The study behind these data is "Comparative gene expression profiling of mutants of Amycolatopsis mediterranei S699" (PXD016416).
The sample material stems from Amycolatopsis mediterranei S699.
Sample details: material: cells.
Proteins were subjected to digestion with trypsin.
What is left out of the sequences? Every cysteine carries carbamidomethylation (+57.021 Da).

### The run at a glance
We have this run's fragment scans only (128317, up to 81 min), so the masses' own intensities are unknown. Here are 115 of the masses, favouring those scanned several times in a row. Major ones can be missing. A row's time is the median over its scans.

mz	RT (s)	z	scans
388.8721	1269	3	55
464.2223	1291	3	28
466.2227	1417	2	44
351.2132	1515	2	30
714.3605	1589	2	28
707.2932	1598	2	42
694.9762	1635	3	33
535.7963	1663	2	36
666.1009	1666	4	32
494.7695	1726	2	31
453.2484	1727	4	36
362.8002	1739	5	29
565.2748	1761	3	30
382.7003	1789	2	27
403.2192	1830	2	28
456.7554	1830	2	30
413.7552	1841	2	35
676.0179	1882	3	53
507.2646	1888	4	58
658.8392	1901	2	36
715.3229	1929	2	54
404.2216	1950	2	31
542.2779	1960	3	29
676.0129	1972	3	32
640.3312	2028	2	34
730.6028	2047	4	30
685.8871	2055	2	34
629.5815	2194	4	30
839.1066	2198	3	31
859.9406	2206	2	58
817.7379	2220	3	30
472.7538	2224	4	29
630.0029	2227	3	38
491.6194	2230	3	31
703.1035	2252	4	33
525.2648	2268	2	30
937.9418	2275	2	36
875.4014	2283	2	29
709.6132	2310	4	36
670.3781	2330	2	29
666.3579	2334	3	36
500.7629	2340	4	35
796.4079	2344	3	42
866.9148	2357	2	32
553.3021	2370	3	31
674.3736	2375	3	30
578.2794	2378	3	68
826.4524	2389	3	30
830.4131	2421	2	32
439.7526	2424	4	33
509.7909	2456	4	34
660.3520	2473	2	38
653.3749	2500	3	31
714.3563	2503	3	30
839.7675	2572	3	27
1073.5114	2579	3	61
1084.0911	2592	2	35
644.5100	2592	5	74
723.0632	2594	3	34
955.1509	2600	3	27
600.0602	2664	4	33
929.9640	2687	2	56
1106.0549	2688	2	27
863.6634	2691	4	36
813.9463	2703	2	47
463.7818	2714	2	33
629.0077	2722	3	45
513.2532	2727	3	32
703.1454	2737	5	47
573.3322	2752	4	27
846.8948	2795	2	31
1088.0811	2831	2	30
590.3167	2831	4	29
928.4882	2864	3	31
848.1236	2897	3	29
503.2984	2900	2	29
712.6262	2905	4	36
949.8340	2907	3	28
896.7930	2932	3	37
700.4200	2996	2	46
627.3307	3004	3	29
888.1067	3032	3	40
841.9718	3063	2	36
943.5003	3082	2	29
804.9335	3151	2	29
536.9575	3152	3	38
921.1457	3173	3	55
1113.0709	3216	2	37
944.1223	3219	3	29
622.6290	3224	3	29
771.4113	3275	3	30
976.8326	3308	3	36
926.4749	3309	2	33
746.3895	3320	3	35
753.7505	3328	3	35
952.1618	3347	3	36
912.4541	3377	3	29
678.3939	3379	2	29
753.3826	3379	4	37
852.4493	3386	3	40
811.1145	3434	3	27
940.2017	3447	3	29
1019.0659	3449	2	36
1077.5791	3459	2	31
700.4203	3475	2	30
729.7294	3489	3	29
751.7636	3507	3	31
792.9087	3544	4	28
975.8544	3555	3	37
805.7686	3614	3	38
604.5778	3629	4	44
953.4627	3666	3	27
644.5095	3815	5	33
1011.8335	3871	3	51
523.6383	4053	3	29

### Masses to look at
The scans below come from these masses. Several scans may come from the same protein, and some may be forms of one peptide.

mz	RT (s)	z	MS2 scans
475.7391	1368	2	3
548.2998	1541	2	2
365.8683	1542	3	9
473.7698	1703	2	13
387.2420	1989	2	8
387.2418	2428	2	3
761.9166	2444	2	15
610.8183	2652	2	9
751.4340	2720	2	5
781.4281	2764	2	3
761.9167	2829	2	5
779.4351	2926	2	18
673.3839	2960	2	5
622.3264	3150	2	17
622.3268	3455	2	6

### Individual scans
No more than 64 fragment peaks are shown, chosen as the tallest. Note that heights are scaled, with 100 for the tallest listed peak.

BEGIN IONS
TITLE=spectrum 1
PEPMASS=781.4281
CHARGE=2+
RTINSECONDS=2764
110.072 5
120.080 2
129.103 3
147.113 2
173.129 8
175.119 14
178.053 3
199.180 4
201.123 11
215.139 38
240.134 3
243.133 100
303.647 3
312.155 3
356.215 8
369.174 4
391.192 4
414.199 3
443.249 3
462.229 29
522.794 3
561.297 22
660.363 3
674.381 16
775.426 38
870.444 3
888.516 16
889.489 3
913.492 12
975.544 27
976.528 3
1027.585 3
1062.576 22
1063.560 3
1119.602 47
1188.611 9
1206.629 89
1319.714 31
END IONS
Best match: LEISGSSLTLVATDR 0.99
Peaks accounted for:
175.119: y1
391.192: y3
462.229: y4
561.297: y5
674.381: y6
775.426: y7
888.516: y8
975.544: y9
1062.576: y10
1119.602: y11
1206.629: y12
1319.714: y13
660.363: y13++
243.133: b2
356.215: b3
443.249: b4
1188.611: y12-H2O
215.139: a2
173.129: int IS-CO
201.123: int IS

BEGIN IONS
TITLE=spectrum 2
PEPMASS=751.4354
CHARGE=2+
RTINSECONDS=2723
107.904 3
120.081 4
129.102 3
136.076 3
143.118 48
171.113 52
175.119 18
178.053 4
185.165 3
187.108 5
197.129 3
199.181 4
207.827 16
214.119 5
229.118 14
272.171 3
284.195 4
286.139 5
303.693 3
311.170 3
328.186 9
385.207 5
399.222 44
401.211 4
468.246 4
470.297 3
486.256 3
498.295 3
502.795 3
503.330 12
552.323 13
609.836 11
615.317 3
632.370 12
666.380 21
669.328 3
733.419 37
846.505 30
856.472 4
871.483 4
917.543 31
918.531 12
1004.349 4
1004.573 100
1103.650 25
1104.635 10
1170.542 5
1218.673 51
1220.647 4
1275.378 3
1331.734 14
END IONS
Best match: AVIDVSALTESIKR 0.99
Peaks accounted for:
175.119: y1
503.330: y4
632.370: y5
733.419: y6
846.505: y7
917.543: y8
1004.573: y9
502.795: y9++
1103.650: y10
552.323: y10++
1218.673: y11
609.836: y11++
1331.734: y12
666.380: y12++
171.113: b2
284.195: b3
399.222: b4
498.295: b5
143.118: a2
470.297: a5
187.108: int VS
229.118: int ID
328.186: int VID

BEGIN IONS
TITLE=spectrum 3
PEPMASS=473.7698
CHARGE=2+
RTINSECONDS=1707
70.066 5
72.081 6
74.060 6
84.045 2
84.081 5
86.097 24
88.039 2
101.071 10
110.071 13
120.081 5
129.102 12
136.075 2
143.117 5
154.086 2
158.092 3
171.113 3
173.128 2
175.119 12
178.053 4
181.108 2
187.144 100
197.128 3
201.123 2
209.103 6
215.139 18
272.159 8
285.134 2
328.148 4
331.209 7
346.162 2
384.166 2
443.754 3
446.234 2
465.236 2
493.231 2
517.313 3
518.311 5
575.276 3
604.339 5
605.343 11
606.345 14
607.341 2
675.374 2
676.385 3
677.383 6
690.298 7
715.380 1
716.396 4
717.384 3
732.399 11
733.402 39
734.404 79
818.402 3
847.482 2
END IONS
Best match: TLGASGATIR 0.99
Peaks accounted for:
175.119: y1
517.313: y5
604.339: y6
675.374: y7
732.399: y8
215.139: b2
272.159: b3
158.092: y1-NH3
197.128: b2-H2O
74.060: a1
187.144: a2
86.097: Imm-L/I

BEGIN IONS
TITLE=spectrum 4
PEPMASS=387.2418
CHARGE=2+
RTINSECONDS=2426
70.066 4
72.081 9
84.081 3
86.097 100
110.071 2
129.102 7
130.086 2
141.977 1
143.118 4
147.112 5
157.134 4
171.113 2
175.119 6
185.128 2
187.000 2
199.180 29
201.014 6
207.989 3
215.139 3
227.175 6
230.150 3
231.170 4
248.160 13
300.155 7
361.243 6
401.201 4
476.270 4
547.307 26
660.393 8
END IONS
Best match: LLADITK 0.99
Peaks accounted for:
147.112: y1
248.160: y2
361.243: y3
476.270: y4
547.307: y5
660.393: y6
227.175: b2
129.102: y1-H2O
130.086: y1-NH3
230.150: y2-H2O
199.180: a2
157.134: int LA-CO
185.128: int LA
215.139: int IT
300.155: int LAD
401.201: int ADIT
84.081: Imm-K-NH3
86.097: Imm-L/I

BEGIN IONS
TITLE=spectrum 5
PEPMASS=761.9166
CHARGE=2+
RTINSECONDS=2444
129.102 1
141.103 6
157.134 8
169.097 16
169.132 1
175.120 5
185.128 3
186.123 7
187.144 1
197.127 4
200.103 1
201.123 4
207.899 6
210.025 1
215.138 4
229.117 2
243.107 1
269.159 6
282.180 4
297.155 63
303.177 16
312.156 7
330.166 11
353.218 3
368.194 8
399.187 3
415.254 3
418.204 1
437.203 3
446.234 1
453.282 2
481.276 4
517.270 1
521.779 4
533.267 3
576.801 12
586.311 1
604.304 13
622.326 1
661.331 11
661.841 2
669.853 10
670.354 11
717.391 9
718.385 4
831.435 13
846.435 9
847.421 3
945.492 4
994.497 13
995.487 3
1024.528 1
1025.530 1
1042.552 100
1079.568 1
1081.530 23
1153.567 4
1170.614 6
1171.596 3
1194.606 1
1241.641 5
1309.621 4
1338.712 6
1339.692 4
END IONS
Best match: ALPAQPVEISVDGAR 0.99
Peaks accounted for:
175.120: y1
303.177: y3
418.204: y4
517.270: y5
604.304: y6
717.391: y7
846.435: y8
945.492: y9
1042.552: y10
521.779: y10++
1170.614: y11
1241.641: y12
1338.712: y13
669.853: y13++
185.128: b2
282.180: b3
353.218: b4
481.276: b5
1024.528: y10-H2O
1025.530: y10-NH3
1153.567: y11-NH3
576.801: y11-H2O++
661.331: y13-NH3++
157.134: a2
453.282: a5
141.103: int PA-CO
169.097: int PA
169.132: int PV-CO
197.127: int PV
200.103: int AQ
201.123: int IS
229.117: int VE
297.155: int PAQ
670.354: y13++ iso1
Probably mixed in: LTDISYAVQSAAER (2+, m/z 762.39): b2 215.138, b3 330.166, y4 446.234, y5 533.267, y8 831.435, y9 994.497, y10 1081.530, y11 1194.606

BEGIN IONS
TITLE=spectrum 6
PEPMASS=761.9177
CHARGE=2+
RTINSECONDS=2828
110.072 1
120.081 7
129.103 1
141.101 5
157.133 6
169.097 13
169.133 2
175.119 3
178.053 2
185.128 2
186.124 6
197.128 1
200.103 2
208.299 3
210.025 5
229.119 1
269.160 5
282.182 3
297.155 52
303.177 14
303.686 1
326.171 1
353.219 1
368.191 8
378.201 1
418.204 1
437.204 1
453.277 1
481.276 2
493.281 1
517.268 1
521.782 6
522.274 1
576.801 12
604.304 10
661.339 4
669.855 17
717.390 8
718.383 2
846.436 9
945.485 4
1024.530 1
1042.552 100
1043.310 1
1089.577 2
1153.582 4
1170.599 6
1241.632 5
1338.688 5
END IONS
The same precursor as scan 5, but 6 min later. The peaks in common include that scan's y8, y9, y10, y10++, y11, y12, y13 and y13++.
Best match: ALPAQPVEISVDGAR 0.99
Peaks accounted for:
175.119: y1
303.177: y3
418.204: y4
517.268: y5
604.304: y6
717.390: y7
846.436: y8
945.485: y9
1042.552: y10
521.782: y10++
1170.599: y11
1241.632: y12
1338.688: y13
669.855: y13++
185.128: b2
282.182: b3
353.219: b4
481.276: b5
1024.530: y10-H2O
1153.582: y11-NH3
576.801: y11-H2O++
661.339: y13-NH3++
157.133: a2
141.101: int PA-CO
169.097: int PA
169.133: int PV-CO
197.128: int PV
200.103: int AQ
229.119: int VE
297.155: int PAQ
326.171: int PVE

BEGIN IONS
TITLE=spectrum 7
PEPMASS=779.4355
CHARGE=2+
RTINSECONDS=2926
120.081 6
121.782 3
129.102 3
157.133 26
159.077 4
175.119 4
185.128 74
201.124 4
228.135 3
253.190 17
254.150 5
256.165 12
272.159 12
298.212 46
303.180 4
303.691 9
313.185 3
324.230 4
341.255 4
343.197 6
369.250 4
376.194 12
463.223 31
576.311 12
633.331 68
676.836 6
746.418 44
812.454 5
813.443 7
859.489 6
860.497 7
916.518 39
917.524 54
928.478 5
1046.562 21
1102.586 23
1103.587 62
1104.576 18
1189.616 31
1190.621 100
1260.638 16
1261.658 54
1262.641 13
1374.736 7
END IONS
Best match: LALASGEGLLGLSGSGR 0.99
Peaks accounted for:
175.119: y1
376.194: y4
463.223: y5
576.311: y6
633.331: y7
746.418: y8
859.489: y9
916.518: y10
1102.586: y12
1189.616: y13
185.128: b2
298.212: b3
369.250: b4
812.454: b9
157.133: a2
341.255: a4
159.077: int AS
201.124: int LS
254.150: int LAS-H2O
256.165: int ALA
272.159: int LAS
343.197: int ALAS

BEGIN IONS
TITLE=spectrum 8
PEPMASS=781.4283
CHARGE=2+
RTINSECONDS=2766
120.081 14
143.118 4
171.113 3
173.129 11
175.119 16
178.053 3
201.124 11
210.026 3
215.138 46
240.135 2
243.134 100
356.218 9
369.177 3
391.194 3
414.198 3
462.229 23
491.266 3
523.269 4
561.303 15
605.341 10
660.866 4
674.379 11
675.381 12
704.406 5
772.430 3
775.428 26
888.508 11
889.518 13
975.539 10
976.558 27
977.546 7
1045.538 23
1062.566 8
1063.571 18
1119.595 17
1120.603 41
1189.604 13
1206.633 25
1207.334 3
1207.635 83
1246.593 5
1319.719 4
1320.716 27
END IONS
The same precursor as scan 1 and at about the same time. Recurring here: that scan's y6, y7, y8, y9, y10, y11, y12 and y13.
Best match: LEISGSSLTLVATDR 0.99
Peaks accounted for:
175.119: y1
391.194: y3
462.229: y4
561.303: y5
674.379: y6
775.428: y7
888.508: y8
975.539: y9
1062.566: y10
1119.595: y11
1206.633: y12
1319.719: y13
243.134: b2
356.218: b3
1045.538: y10-NH3
1189.604: y12-NH3
215.138: a2
772.430: parent-H2O++
143.118: int VA-CO
171.113: int VA
173.129: int IS-CO
201.124: int IS

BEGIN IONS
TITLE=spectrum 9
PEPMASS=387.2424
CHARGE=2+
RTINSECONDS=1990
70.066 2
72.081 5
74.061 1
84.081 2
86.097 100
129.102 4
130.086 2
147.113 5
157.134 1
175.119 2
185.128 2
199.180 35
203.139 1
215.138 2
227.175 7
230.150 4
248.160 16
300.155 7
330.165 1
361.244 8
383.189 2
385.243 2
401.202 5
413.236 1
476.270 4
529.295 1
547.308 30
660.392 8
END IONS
Same precursor as scan 4, but 7 min earlier. The peaks in common include that scan's b2, y1, y2, y3, y4, y5 and y6.
Best match: LLADITK 0.99
Peaks accounted for:
147.113: y1
248.160: y2
361.244: y3
476.270: y4
547.308: y5
660.392: y6
227.175: b2
413.236: b4
129.102: y1-H2O
130.086: y1-NH3
230.150: y2-H2O
529.295: y5-H2O
199.180: a2
385.243: a4
157.134: int LA-CO
185.128: int LA
215.138: int IT
300.155: int LAD
330.165: int DIT
401.202: int ADIT
74.061: Imm-T
84.081: Imm-K-NH3
86.097: Imm-L/I

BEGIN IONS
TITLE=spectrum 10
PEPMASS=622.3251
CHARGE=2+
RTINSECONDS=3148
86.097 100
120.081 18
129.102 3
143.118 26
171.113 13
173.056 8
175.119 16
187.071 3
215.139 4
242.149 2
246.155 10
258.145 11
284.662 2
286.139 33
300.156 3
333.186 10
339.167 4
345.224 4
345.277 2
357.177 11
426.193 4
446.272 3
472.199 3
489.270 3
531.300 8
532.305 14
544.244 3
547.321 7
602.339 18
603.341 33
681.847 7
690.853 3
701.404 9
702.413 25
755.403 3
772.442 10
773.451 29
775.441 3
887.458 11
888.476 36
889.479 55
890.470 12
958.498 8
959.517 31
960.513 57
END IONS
Best match: DGLADAVAWVAR 0.99
Peaks accounted for:
175.119: y1
246.155: y2
345.224: y3
531.300: y4
602.339: y5
701.404: y6
772.442: y7
887.458: y8
958.498: y9
173.056: b2
286.139: b3
357.177: b4
472.199: b5
339.167: b4-H2O
258.145: a3
242.149: int GLA
300.156: int LAD
86.097: Imm-L/I

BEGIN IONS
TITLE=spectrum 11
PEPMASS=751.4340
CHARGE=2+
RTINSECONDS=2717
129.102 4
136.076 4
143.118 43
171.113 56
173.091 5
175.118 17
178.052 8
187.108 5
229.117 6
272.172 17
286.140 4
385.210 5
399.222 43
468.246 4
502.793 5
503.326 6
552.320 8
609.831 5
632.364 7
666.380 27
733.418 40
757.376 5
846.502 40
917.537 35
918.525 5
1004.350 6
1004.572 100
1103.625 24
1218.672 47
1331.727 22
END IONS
Same precursor as scan 2 and at about the same time. Recurring here: that scan's y9, y9++, y10, y10++, y11, y11++, y12 and y12++.
Best match: AVIDVSALTESIKR 0.99
Peaks accounted for:
175.118: y1
503.326: y4
632.364: y5
733.418: y6
846.502: y7
917.537: y8
1004.572: y9
502.793: y9++
1103.625: y10
552.320: y10++
1218.672: y11
609.831: y11++
1331.727: y12
666.380: y12++
171.113: b2
399.222: b4
143.118: a2
187.108: int VS
229.117: int ID

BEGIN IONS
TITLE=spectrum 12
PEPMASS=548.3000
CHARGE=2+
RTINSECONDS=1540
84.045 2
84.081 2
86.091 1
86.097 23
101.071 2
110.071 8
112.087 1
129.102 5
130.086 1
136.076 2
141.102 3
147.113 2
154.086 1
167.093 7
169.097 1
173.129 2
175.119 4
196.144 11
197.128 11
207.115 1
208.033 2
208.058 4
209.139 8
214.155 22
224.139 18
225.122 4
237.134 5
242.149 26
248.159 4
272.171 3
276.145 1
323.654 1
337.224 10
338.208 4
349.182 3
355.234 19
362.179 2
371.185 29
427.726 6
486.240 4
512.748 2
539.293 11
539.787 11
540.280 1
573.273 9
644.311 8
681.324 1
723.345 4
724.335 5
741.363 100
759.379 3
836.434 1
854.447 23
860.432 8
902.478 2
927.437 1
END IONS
Best match: QLLPASHSSR 0.99
Peaks accounted for:
175.119: y1
349.182: y3
486.240: y4
573.273: y5
644.311: y6
741.363: y7
371.185: y7++
854.447: y8
427.726: y8++
242.149: b2
355.234: b3
723.345: y7-H2O
724.335: y7-NH3
362.179: y7-H2O++
836.434: y8-H2O
224.139: b2-H2O
225.122: b2-NH3
337.224: b3-H2O
338.208: b3-NH3
101.071: a1
214.155: a2
539.293: parent-H2O++
539.787: parent-NH3++
141.102: int PA-CO
169.097: int PA
84.045: Imm-Q-NH3
86.097: Imm-L/I
110.071: Imm-H
112.087: Imm-R-NH3

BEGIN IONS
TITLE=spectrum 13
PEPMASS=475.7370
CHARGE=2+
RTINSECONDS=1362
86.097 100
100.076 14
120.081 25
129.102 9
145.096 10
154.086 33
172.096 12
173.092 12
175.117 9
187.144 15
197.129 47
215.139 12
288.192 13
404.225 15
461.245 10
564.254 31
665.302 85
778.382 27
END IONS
Best match: ATITCGTAR 0.90
Peaks accounted for:
175.117: y1
404.225: y4
564.254: y5
665.302: y6
778.382: y7
173.092: b2
145.096: a2
187.144: int TI-CO
197.129: int TI-H2O
215.139: int TI
86.097: Imm-L/I

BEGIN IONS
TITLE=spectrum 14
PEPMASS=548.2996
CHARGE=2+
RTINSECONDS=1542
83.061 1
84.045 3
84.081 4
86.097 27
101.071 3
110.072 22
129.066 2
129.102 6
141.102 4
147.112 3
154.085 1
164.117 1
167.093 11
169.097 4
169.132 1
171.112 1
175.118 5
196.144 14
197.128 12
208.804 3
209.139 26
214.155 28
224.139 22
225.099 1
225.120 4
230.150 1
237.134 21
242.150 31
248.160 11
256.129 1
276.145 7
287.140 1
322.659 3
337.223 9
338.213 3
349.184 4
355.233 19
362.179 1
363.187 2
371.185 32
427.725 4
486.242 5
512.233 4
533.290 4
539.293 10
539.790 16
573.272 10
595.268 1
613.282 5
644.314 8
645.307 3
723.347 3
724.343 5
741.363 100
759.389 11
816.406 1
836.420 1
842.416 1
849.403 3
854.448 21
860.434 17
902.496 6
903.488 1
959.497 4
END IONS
Same precursor as scan 12 and at about the same time. Shared peaks include scan 12's y3, y4, y5, y6, y7, y7++, y8 and y8++.
Best match: QLLPASHSSR 0.99
Peaks accounted for:
175.118: y1
349.184: y3
486.242: y4
573.272: y5
287.140: y5++
644.314: y6
322.659: y6++
741.363: y7
371.185: y7++
854.448: y8
427.725: y8++
242.150: b2
355.233: b3
723.347: y7-H2O
724.343: y7-NH3
362.179: y7-H2O++
224.139: b2-H2O
225.120: b2-NH3
337.223: b3-H2O
101.071: a1
214.155: a2
539.293: parent-H2O++
539.790: parent-NH3++
141.102: int PA-CO
169.097: int PA
225.099: int SH
256.129: int PAS
84.045: Imm-Q-NH3
86.097: Imm-L/I
110.072: Imm-H
Probably mixed in: HVTPEGLDTK (2+, m/z 548.78): y1 147.112, b2 237.134, y2 248.160, y3 363.187, y5 533.290, y7 759.389, y8 860.434, y9 959.497

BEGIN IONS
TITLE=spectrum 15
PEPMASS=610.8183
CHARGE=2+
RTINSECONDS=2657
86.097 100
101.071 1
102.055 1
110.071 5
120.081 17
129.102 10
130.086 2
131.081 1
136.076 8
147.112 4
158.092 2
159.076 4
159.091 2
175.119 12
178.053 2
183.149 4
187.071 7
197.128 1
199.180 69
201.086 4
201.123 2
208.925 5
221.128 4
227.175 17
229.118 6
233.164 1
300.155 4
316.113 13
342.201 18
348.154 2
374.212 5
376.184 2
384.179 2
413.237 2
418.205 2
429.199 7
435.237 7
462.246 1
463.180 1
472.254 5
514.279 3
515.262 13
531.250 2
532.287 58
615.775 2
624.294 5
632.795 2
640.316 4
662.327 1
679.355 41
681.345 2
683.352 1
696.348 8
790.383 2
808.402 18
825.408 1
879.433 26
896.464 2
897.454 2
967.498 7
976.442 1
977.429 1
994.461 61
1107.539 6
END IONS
Best match: LLDAEFPPYR 0.99
Peaks accounted for:
175.119: y1
435.237: y3
532.287: y4
679.355: y5
808.402: y6
879.433: y7
994.461: y8
1107.539: y9
227.175: b2
342.201: b3
413.237: b4
158.092: y1-NH3
418.205: y3-NH3
514.279: y4-H2O
515.262: y4-NH3
662.327: y5-NH3
790.383: y6-H2O
976.442: y8-H2O
977.429: y8-NH3
199.180: a2
159.076: int DA-CO
187.071: int DA
201.086: int AE
201.123: int LD-CO
229.118: int LD
300.155: int LDA
316.113: int DAE
348.154: int AEF
429.199: int LDAE
463.180: int DAEF
86.097: Imm-L/I
102.055: Imm-E
120.081: Imm-F
136.076: Imm-Y

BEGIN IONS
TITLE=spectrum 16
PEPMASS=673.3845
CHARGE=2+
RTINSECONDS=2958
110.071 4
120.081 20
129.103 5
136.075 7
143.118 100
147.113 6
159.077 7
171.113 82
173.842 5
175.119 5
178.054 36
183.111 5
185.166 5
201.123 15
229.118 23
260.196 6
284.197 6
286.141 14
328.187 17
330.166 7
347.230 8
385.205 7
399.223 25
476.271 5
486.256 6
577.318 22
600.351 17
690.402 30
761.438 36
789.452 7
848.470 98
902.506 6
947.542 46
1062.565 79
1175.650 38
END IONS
Against scan 11, the neutral mass is about 156.10 Da lighter. Shared peaks include that scan's b2 and b4. Shifted by that mass: that scan's y4 to 347.230 (y3 here), y5 to 476.271 (y4 here), y6 to 577.318 (y5 here), y7 to 690.402 (y6 here), y8 to 761.438 (y7 here).
Best match: AVIDVSALTESIK 0.99
Peaks accounted for:
147.113: y1
260.196: y2
347.230: y3
476.271: y4
577.318: y5
690.402: y6
761.438: y7
848.470: y8
947.542: y9
1062.565: y10
1175.650: y11
171.113: b2
284.197: b3
399.223: b4
129.103: y1-H2O
143.118: a2
159.077: int SA
183.111: int SI-H2O
201.123: int SI
229.118: int ID
328.187: int VID
330.166: int ESI

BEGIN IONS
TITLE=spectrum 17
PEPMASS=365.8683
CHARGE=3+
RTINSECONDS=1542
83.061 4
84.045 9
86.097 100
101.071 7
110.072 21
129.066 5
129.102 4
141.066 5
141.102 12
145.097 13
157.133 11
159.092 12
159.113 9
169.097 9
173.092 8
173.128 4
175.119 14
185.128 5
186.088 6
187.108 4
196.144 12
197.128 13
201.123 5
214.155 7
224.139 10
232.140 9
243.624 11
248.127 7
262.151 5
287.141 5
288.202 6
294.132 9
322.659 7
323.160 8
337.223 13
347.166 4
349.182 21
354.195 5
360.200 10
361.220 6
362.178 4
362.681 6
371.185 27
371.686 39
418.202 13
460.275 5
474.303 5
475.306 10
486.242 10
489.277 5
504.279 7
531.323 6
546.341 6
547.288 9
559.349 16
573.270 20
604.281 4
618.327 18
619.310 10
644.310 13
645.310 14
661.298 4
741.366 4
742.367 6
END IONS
The same neutral mass as scan 14, at another charge and at about the same time. Shared peaks include that scan's y3, y4, y5, y5++, y6, y6++, y7 and y7++.
Best match: QLLPASHSSR 0.99
Peaks accounted for:
175.119: y1
262.151: y2
349.182: y3
486.242: y4
243.624: y4++
573.270: y5
287.141: y5++
644.310: y6
322.659: y6++
741.366: y7
371.185: y7++
362.178: y7-H2O++
224.139: b2-H2O
337.223: b3-H2O
101.071: a1
214.155: a2
141.102: int PA-CO
169.097: int PA
84.045: Imm-Q-NH3
86.097: Imm-L/I
110.072: Imm-H

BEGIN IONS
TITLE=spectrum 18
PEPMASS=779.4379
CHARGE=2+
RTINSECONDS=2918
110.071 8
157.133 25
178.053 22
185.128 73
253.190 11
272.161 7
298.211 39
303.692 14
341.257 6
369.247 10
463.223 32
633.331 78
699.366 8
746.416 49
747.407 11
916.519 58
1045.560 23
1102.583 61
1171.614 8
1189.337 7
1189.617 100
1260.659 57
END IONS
The same precursor as scan 7 and at about the same time. The peaks in common include that scan's b3, b4, y5, y7, y8, y10, y12 and y13.
Best match: LALASGEGLLGLSGSGR 0.99
Peaks accounted for:
463.223: y5
633.331: y7
746.416: y8
916.519: y10
1045.560: y11
1102.583: y12
1189.617: y13
1260.659: y14
185.128: b2
298.211: b3
369.247: b4
699.366: b8
1171.614: y13-H2O
157.133: a2
341.257: a4
272.161: int LAS

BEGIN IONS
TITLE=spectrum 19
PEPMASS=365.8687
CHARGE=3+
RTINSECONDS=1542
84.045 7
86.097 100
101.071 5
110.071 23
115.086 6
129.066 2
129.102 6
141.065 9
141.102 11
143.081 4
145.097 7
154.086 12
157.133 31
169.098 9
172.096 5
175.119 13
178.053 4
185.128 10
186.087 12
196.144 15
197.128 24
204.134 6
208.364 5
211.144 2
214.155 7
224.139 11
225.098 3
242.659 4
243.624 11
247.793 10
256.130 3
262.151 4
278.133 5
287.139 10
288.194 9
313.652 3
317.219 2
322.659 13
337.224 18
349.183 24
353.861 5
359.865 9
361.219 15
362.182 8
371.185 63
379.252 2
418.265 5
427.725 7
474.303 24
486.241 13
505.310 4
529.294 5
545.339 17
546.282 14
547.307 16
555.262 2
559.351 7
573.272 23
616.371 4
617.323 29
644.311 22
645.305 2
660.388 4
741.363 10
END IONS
Same neutral mass as scan 14, in a different charge state and at about the same time. Shared peaks include scan 14's y4, y5, y5++, y6, y6++, y7, y7++ and y8++.
Best match: QLLPASHSSR 0.99
Peaks accounted for:
175.119: y1
262.151: y2
349.183: y3
486.241: y4
243.624: y4++
573.272: y5
287.139: y5++
644.311: y6
322.659: y6++
741.363: y7
371.185: y7++
247.793: y7+++
427.725: y8++
555.262: y5-H2O
278.133: y5-H2O++
313.652: y6-H2O++
362.182: y7-H2O++
224.139: b2-H2O
337.224: b3-H2O
505.310: b5-H2O
101.071: a1
214.155: a2
359.865: parent-H2O+++
141.102: int PA-CO
169.098: int PA
211.144: int LP
225.098: int SH
256.130: int PAS
84.045: Imm-Q-NH3
86.097: Imm-L/I
110.071: Imm-H
Probably mixed in: AIETIGK (2+, m/z 366.22): b2 185.128, y2 204.134, y3 317.219, y4 418.265, y5 547.307, y6 660.388

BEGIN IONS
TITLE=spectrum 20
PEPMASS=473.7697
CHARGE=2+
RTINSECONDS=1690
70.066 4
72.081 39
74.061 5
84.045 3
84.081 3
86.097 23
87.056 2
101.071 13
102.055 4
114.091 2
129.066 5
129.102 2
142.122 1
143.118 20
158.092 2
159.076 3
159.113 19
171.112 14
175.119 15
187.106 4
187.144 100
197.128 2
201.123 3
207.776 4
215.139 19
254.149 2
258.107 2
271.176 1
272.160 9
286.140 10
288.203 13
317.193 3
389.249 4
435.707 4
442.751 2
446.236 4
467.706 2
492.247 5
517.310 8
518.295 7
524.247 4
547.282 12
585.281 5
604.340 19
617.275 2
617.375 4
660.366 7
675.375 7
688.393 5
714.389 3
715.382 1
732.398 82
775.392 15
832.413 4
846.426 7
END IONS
The same precursor as scan 3 and at about the same time. Recurring here: scan 3's b2, b3, y1, y5, y6, y7 and y8.
Best match: TLGASGATIR 0.99
Peaks accounted for:
175.119: y1
288.203: y2
389.249: y3
517.310: y5
604.340: y6
675.375: y7
732.398: y8
215.139: b2
272.160: b3
158.092: y1-NH3
271.176: y2-NH3
714.389: y8-H2O
197.128: b2-H2O
254.149: b3-H2O
74.061: a1
187.144: a2
101.071: int GA-CO
129.066: int GA
143.118: int LG-CO
159.076: int AS
171.112: int LG
86.097: Imm-L/I

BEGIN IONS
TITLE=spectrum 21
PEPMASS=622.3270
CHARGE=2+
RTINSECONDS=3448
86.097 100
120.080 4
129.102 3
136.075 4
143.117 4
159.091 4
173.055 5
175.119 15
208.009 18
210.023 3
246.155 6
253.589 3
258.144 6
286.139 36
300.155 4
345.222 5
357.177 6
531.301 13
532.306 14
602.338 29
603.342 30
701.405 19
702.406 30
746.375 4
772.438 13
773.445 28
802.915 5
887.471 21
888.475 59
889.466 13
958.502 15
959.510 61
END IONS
The same precursor as scan 10, but 5 min later. Shared peaks include scan 10's y2, y3, y4, y5, y6, y7, y8 and y9.
Best match: DGLADAVAWVAR 0.99
Peaks accounted for:
175.119: y1
246.155: y2
345.222: y3
531.301: y4
602.338: y5
701.405: y6
772.438: y7
887.471: y8
958.502: y9
173.055: b2
286.139: b3
357.177: b4
258.144: a3
300.155: int LAD
86.097: Imm-L/I
159.091: Imm-W

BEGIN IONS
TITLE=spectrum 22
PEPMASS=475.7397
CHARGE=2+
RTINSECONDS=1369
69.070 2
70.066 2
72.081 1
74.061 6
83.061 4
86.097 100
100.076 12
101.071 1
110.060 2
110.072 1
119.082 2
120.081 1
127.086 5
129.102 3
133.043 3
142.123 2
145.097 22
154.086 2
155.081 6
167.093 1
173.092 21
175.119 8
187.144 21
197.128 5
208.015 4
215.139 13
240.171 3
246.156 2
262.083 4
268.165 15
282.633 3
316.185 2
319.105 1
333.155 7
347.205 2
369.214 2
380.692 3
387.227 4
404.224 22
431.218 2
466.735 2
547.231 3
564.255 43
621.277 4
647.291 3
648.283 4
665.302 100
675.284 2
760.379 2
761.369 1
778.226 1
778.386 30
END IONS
Same precursor as scan 13 and at about the same time. The peaks in common include scan 13's b2, y1, y4, y5, y6 and y7.
Best match: ATITCGTAR 0.99
Peaks accounted for:
175.119: y1
246.156: y2
347.205: y3
404.224: y4
564.255: y5
282.633: y5++
665.302: y6
333.155: y6++
778.386: y7
173.092: b2
387.227: b4
547.231: y5-NH3
647.291: y6-H2O
760.379: y7-H2O
380.692: y7-H2O++
431.218: y8-H2O++
155.081: b2-H2O
268.165: b3-H2O
369.214: b4-H2O
145.097: a2
466.735: parent-H2O++
187.144: int TI-CO
197.128: int TI-H2O
215.139: int TI
262.083: int TC
316.185: int TIT
319.105: int TCG
74.061: Imm-T
86.097: Imm-L/I
133.043: Imm-C(cam)

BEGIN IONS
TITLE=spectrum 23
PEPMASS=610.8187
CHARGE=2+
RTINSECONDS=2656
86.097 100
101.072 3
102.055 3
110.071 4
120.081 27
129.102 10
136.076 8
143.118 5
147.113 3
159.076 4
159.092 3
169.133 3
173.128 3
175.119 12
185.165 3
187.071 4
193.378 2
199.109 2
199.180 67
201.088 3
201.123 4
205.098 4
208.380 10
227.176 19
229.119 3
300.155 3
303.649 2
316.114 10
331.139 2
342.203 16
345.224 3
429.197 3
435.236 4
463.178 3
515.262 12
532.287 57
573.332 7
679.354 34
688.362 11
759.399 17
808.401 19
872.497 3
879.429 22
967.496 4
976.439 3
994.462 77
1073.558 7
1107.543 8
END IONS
Same precursor as scan 15 and at about the same time. Recurring here: scan 15's y1, y3, y4, y5, y6, y7, y8 and y9.
Best match: LLDAEFPPYR 0.99
Peaks accounted for:
175.119: y1
435.236: y3
532.287: y4
679.354: y5
808.401: y6
879.429: y7
994.462: y8
1107.543: y9
227.176: b2
342.203: b3
515.262: y4-NH3
976.439: y8-H2O
199.180: a2
159.076: int DA-CO
187.071: int DA
201.088: int AE
201.123: int LD-CO
229.119: int LD
300.155: int LDA
316.114: int DAE
429.197: int LDAE
86.097: Imm-L/I
102.055: Imm-E
120.081: Imm-F
136.076: Imm-Y
Probably mixed in: FGGSLADLDAVR (2+, m/z 610.82): b2 205.098, y3 345.224, y5 573.332, y6 688.362, y7 759.399, y11 1073.558

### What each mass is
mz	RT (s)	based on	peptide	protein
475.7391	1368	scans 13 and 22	ATITCGTAR	Beta sliding clamp (A0A9R0NQ05)
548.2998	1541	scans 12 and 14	QLLPASHSSR	Beta sliding clamp (A0A9R0NQ05)
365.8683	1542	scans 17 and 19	QLLPASHSSR	Beta sliding clamp (A0A9R0NQ05)
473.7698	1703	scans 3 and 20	TLGASGATIR	Beta sliding clamp (A0A9R0NQ05)
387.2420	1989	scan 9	LLADITK	Beta sliding clamp (A0A9R0NQ05)
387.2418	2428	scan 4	LLADITK	Beta sliding clamp (A0A9R0NQ05)
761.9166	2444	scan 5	ALPAQPVEISVDGAR	Beta sliding clamp (A0A9R0NQ05)
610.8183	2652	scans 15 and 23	LLDAEFPPYR	Beta sliding clamp (A0A9R0NQ05)
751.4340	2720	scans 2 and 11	AVIDVSALTESIKR	Beta sliding clamp (A0A9R0NQ05)
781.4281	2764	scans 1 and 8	LEISGSSLTLVATDR	Beta sliding clamp (A0A9R0NQ05)
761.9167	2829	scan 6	ALPAQPVEISVDGAR	Beta sliding clamp (A0A9R0NQ05)
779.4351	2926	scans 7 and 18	LALASGEGLLGLSGSGR	Beta sliding clamp (A0A9R0NQ05)
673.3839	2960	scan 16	AVIDVSALTESIK	Beta sliding clamp (A0A9R0NQ05)
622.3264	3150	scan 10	DGLADAVAWVAR	Beta sliding clamp (A0A9R0NQ05)
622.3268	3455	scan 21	DGLADAVAWVAR	Beta sliding clamp (A0A9R0NQ05)

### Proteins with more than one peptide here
- Scans 1, 2, 3, 4, 5, 6, 7, 8, 9, 10, 11, 12, 13, 14, 15, 16, 17, 18, 19, 20, 21, 22 and 23: 11 peptides of Beta sliding clamp (RAM_00010, A0A9R0NQ05). These scans cover residues 8-19, 77-107, 161-175, 209-235 and 241-274 of its 377 residues.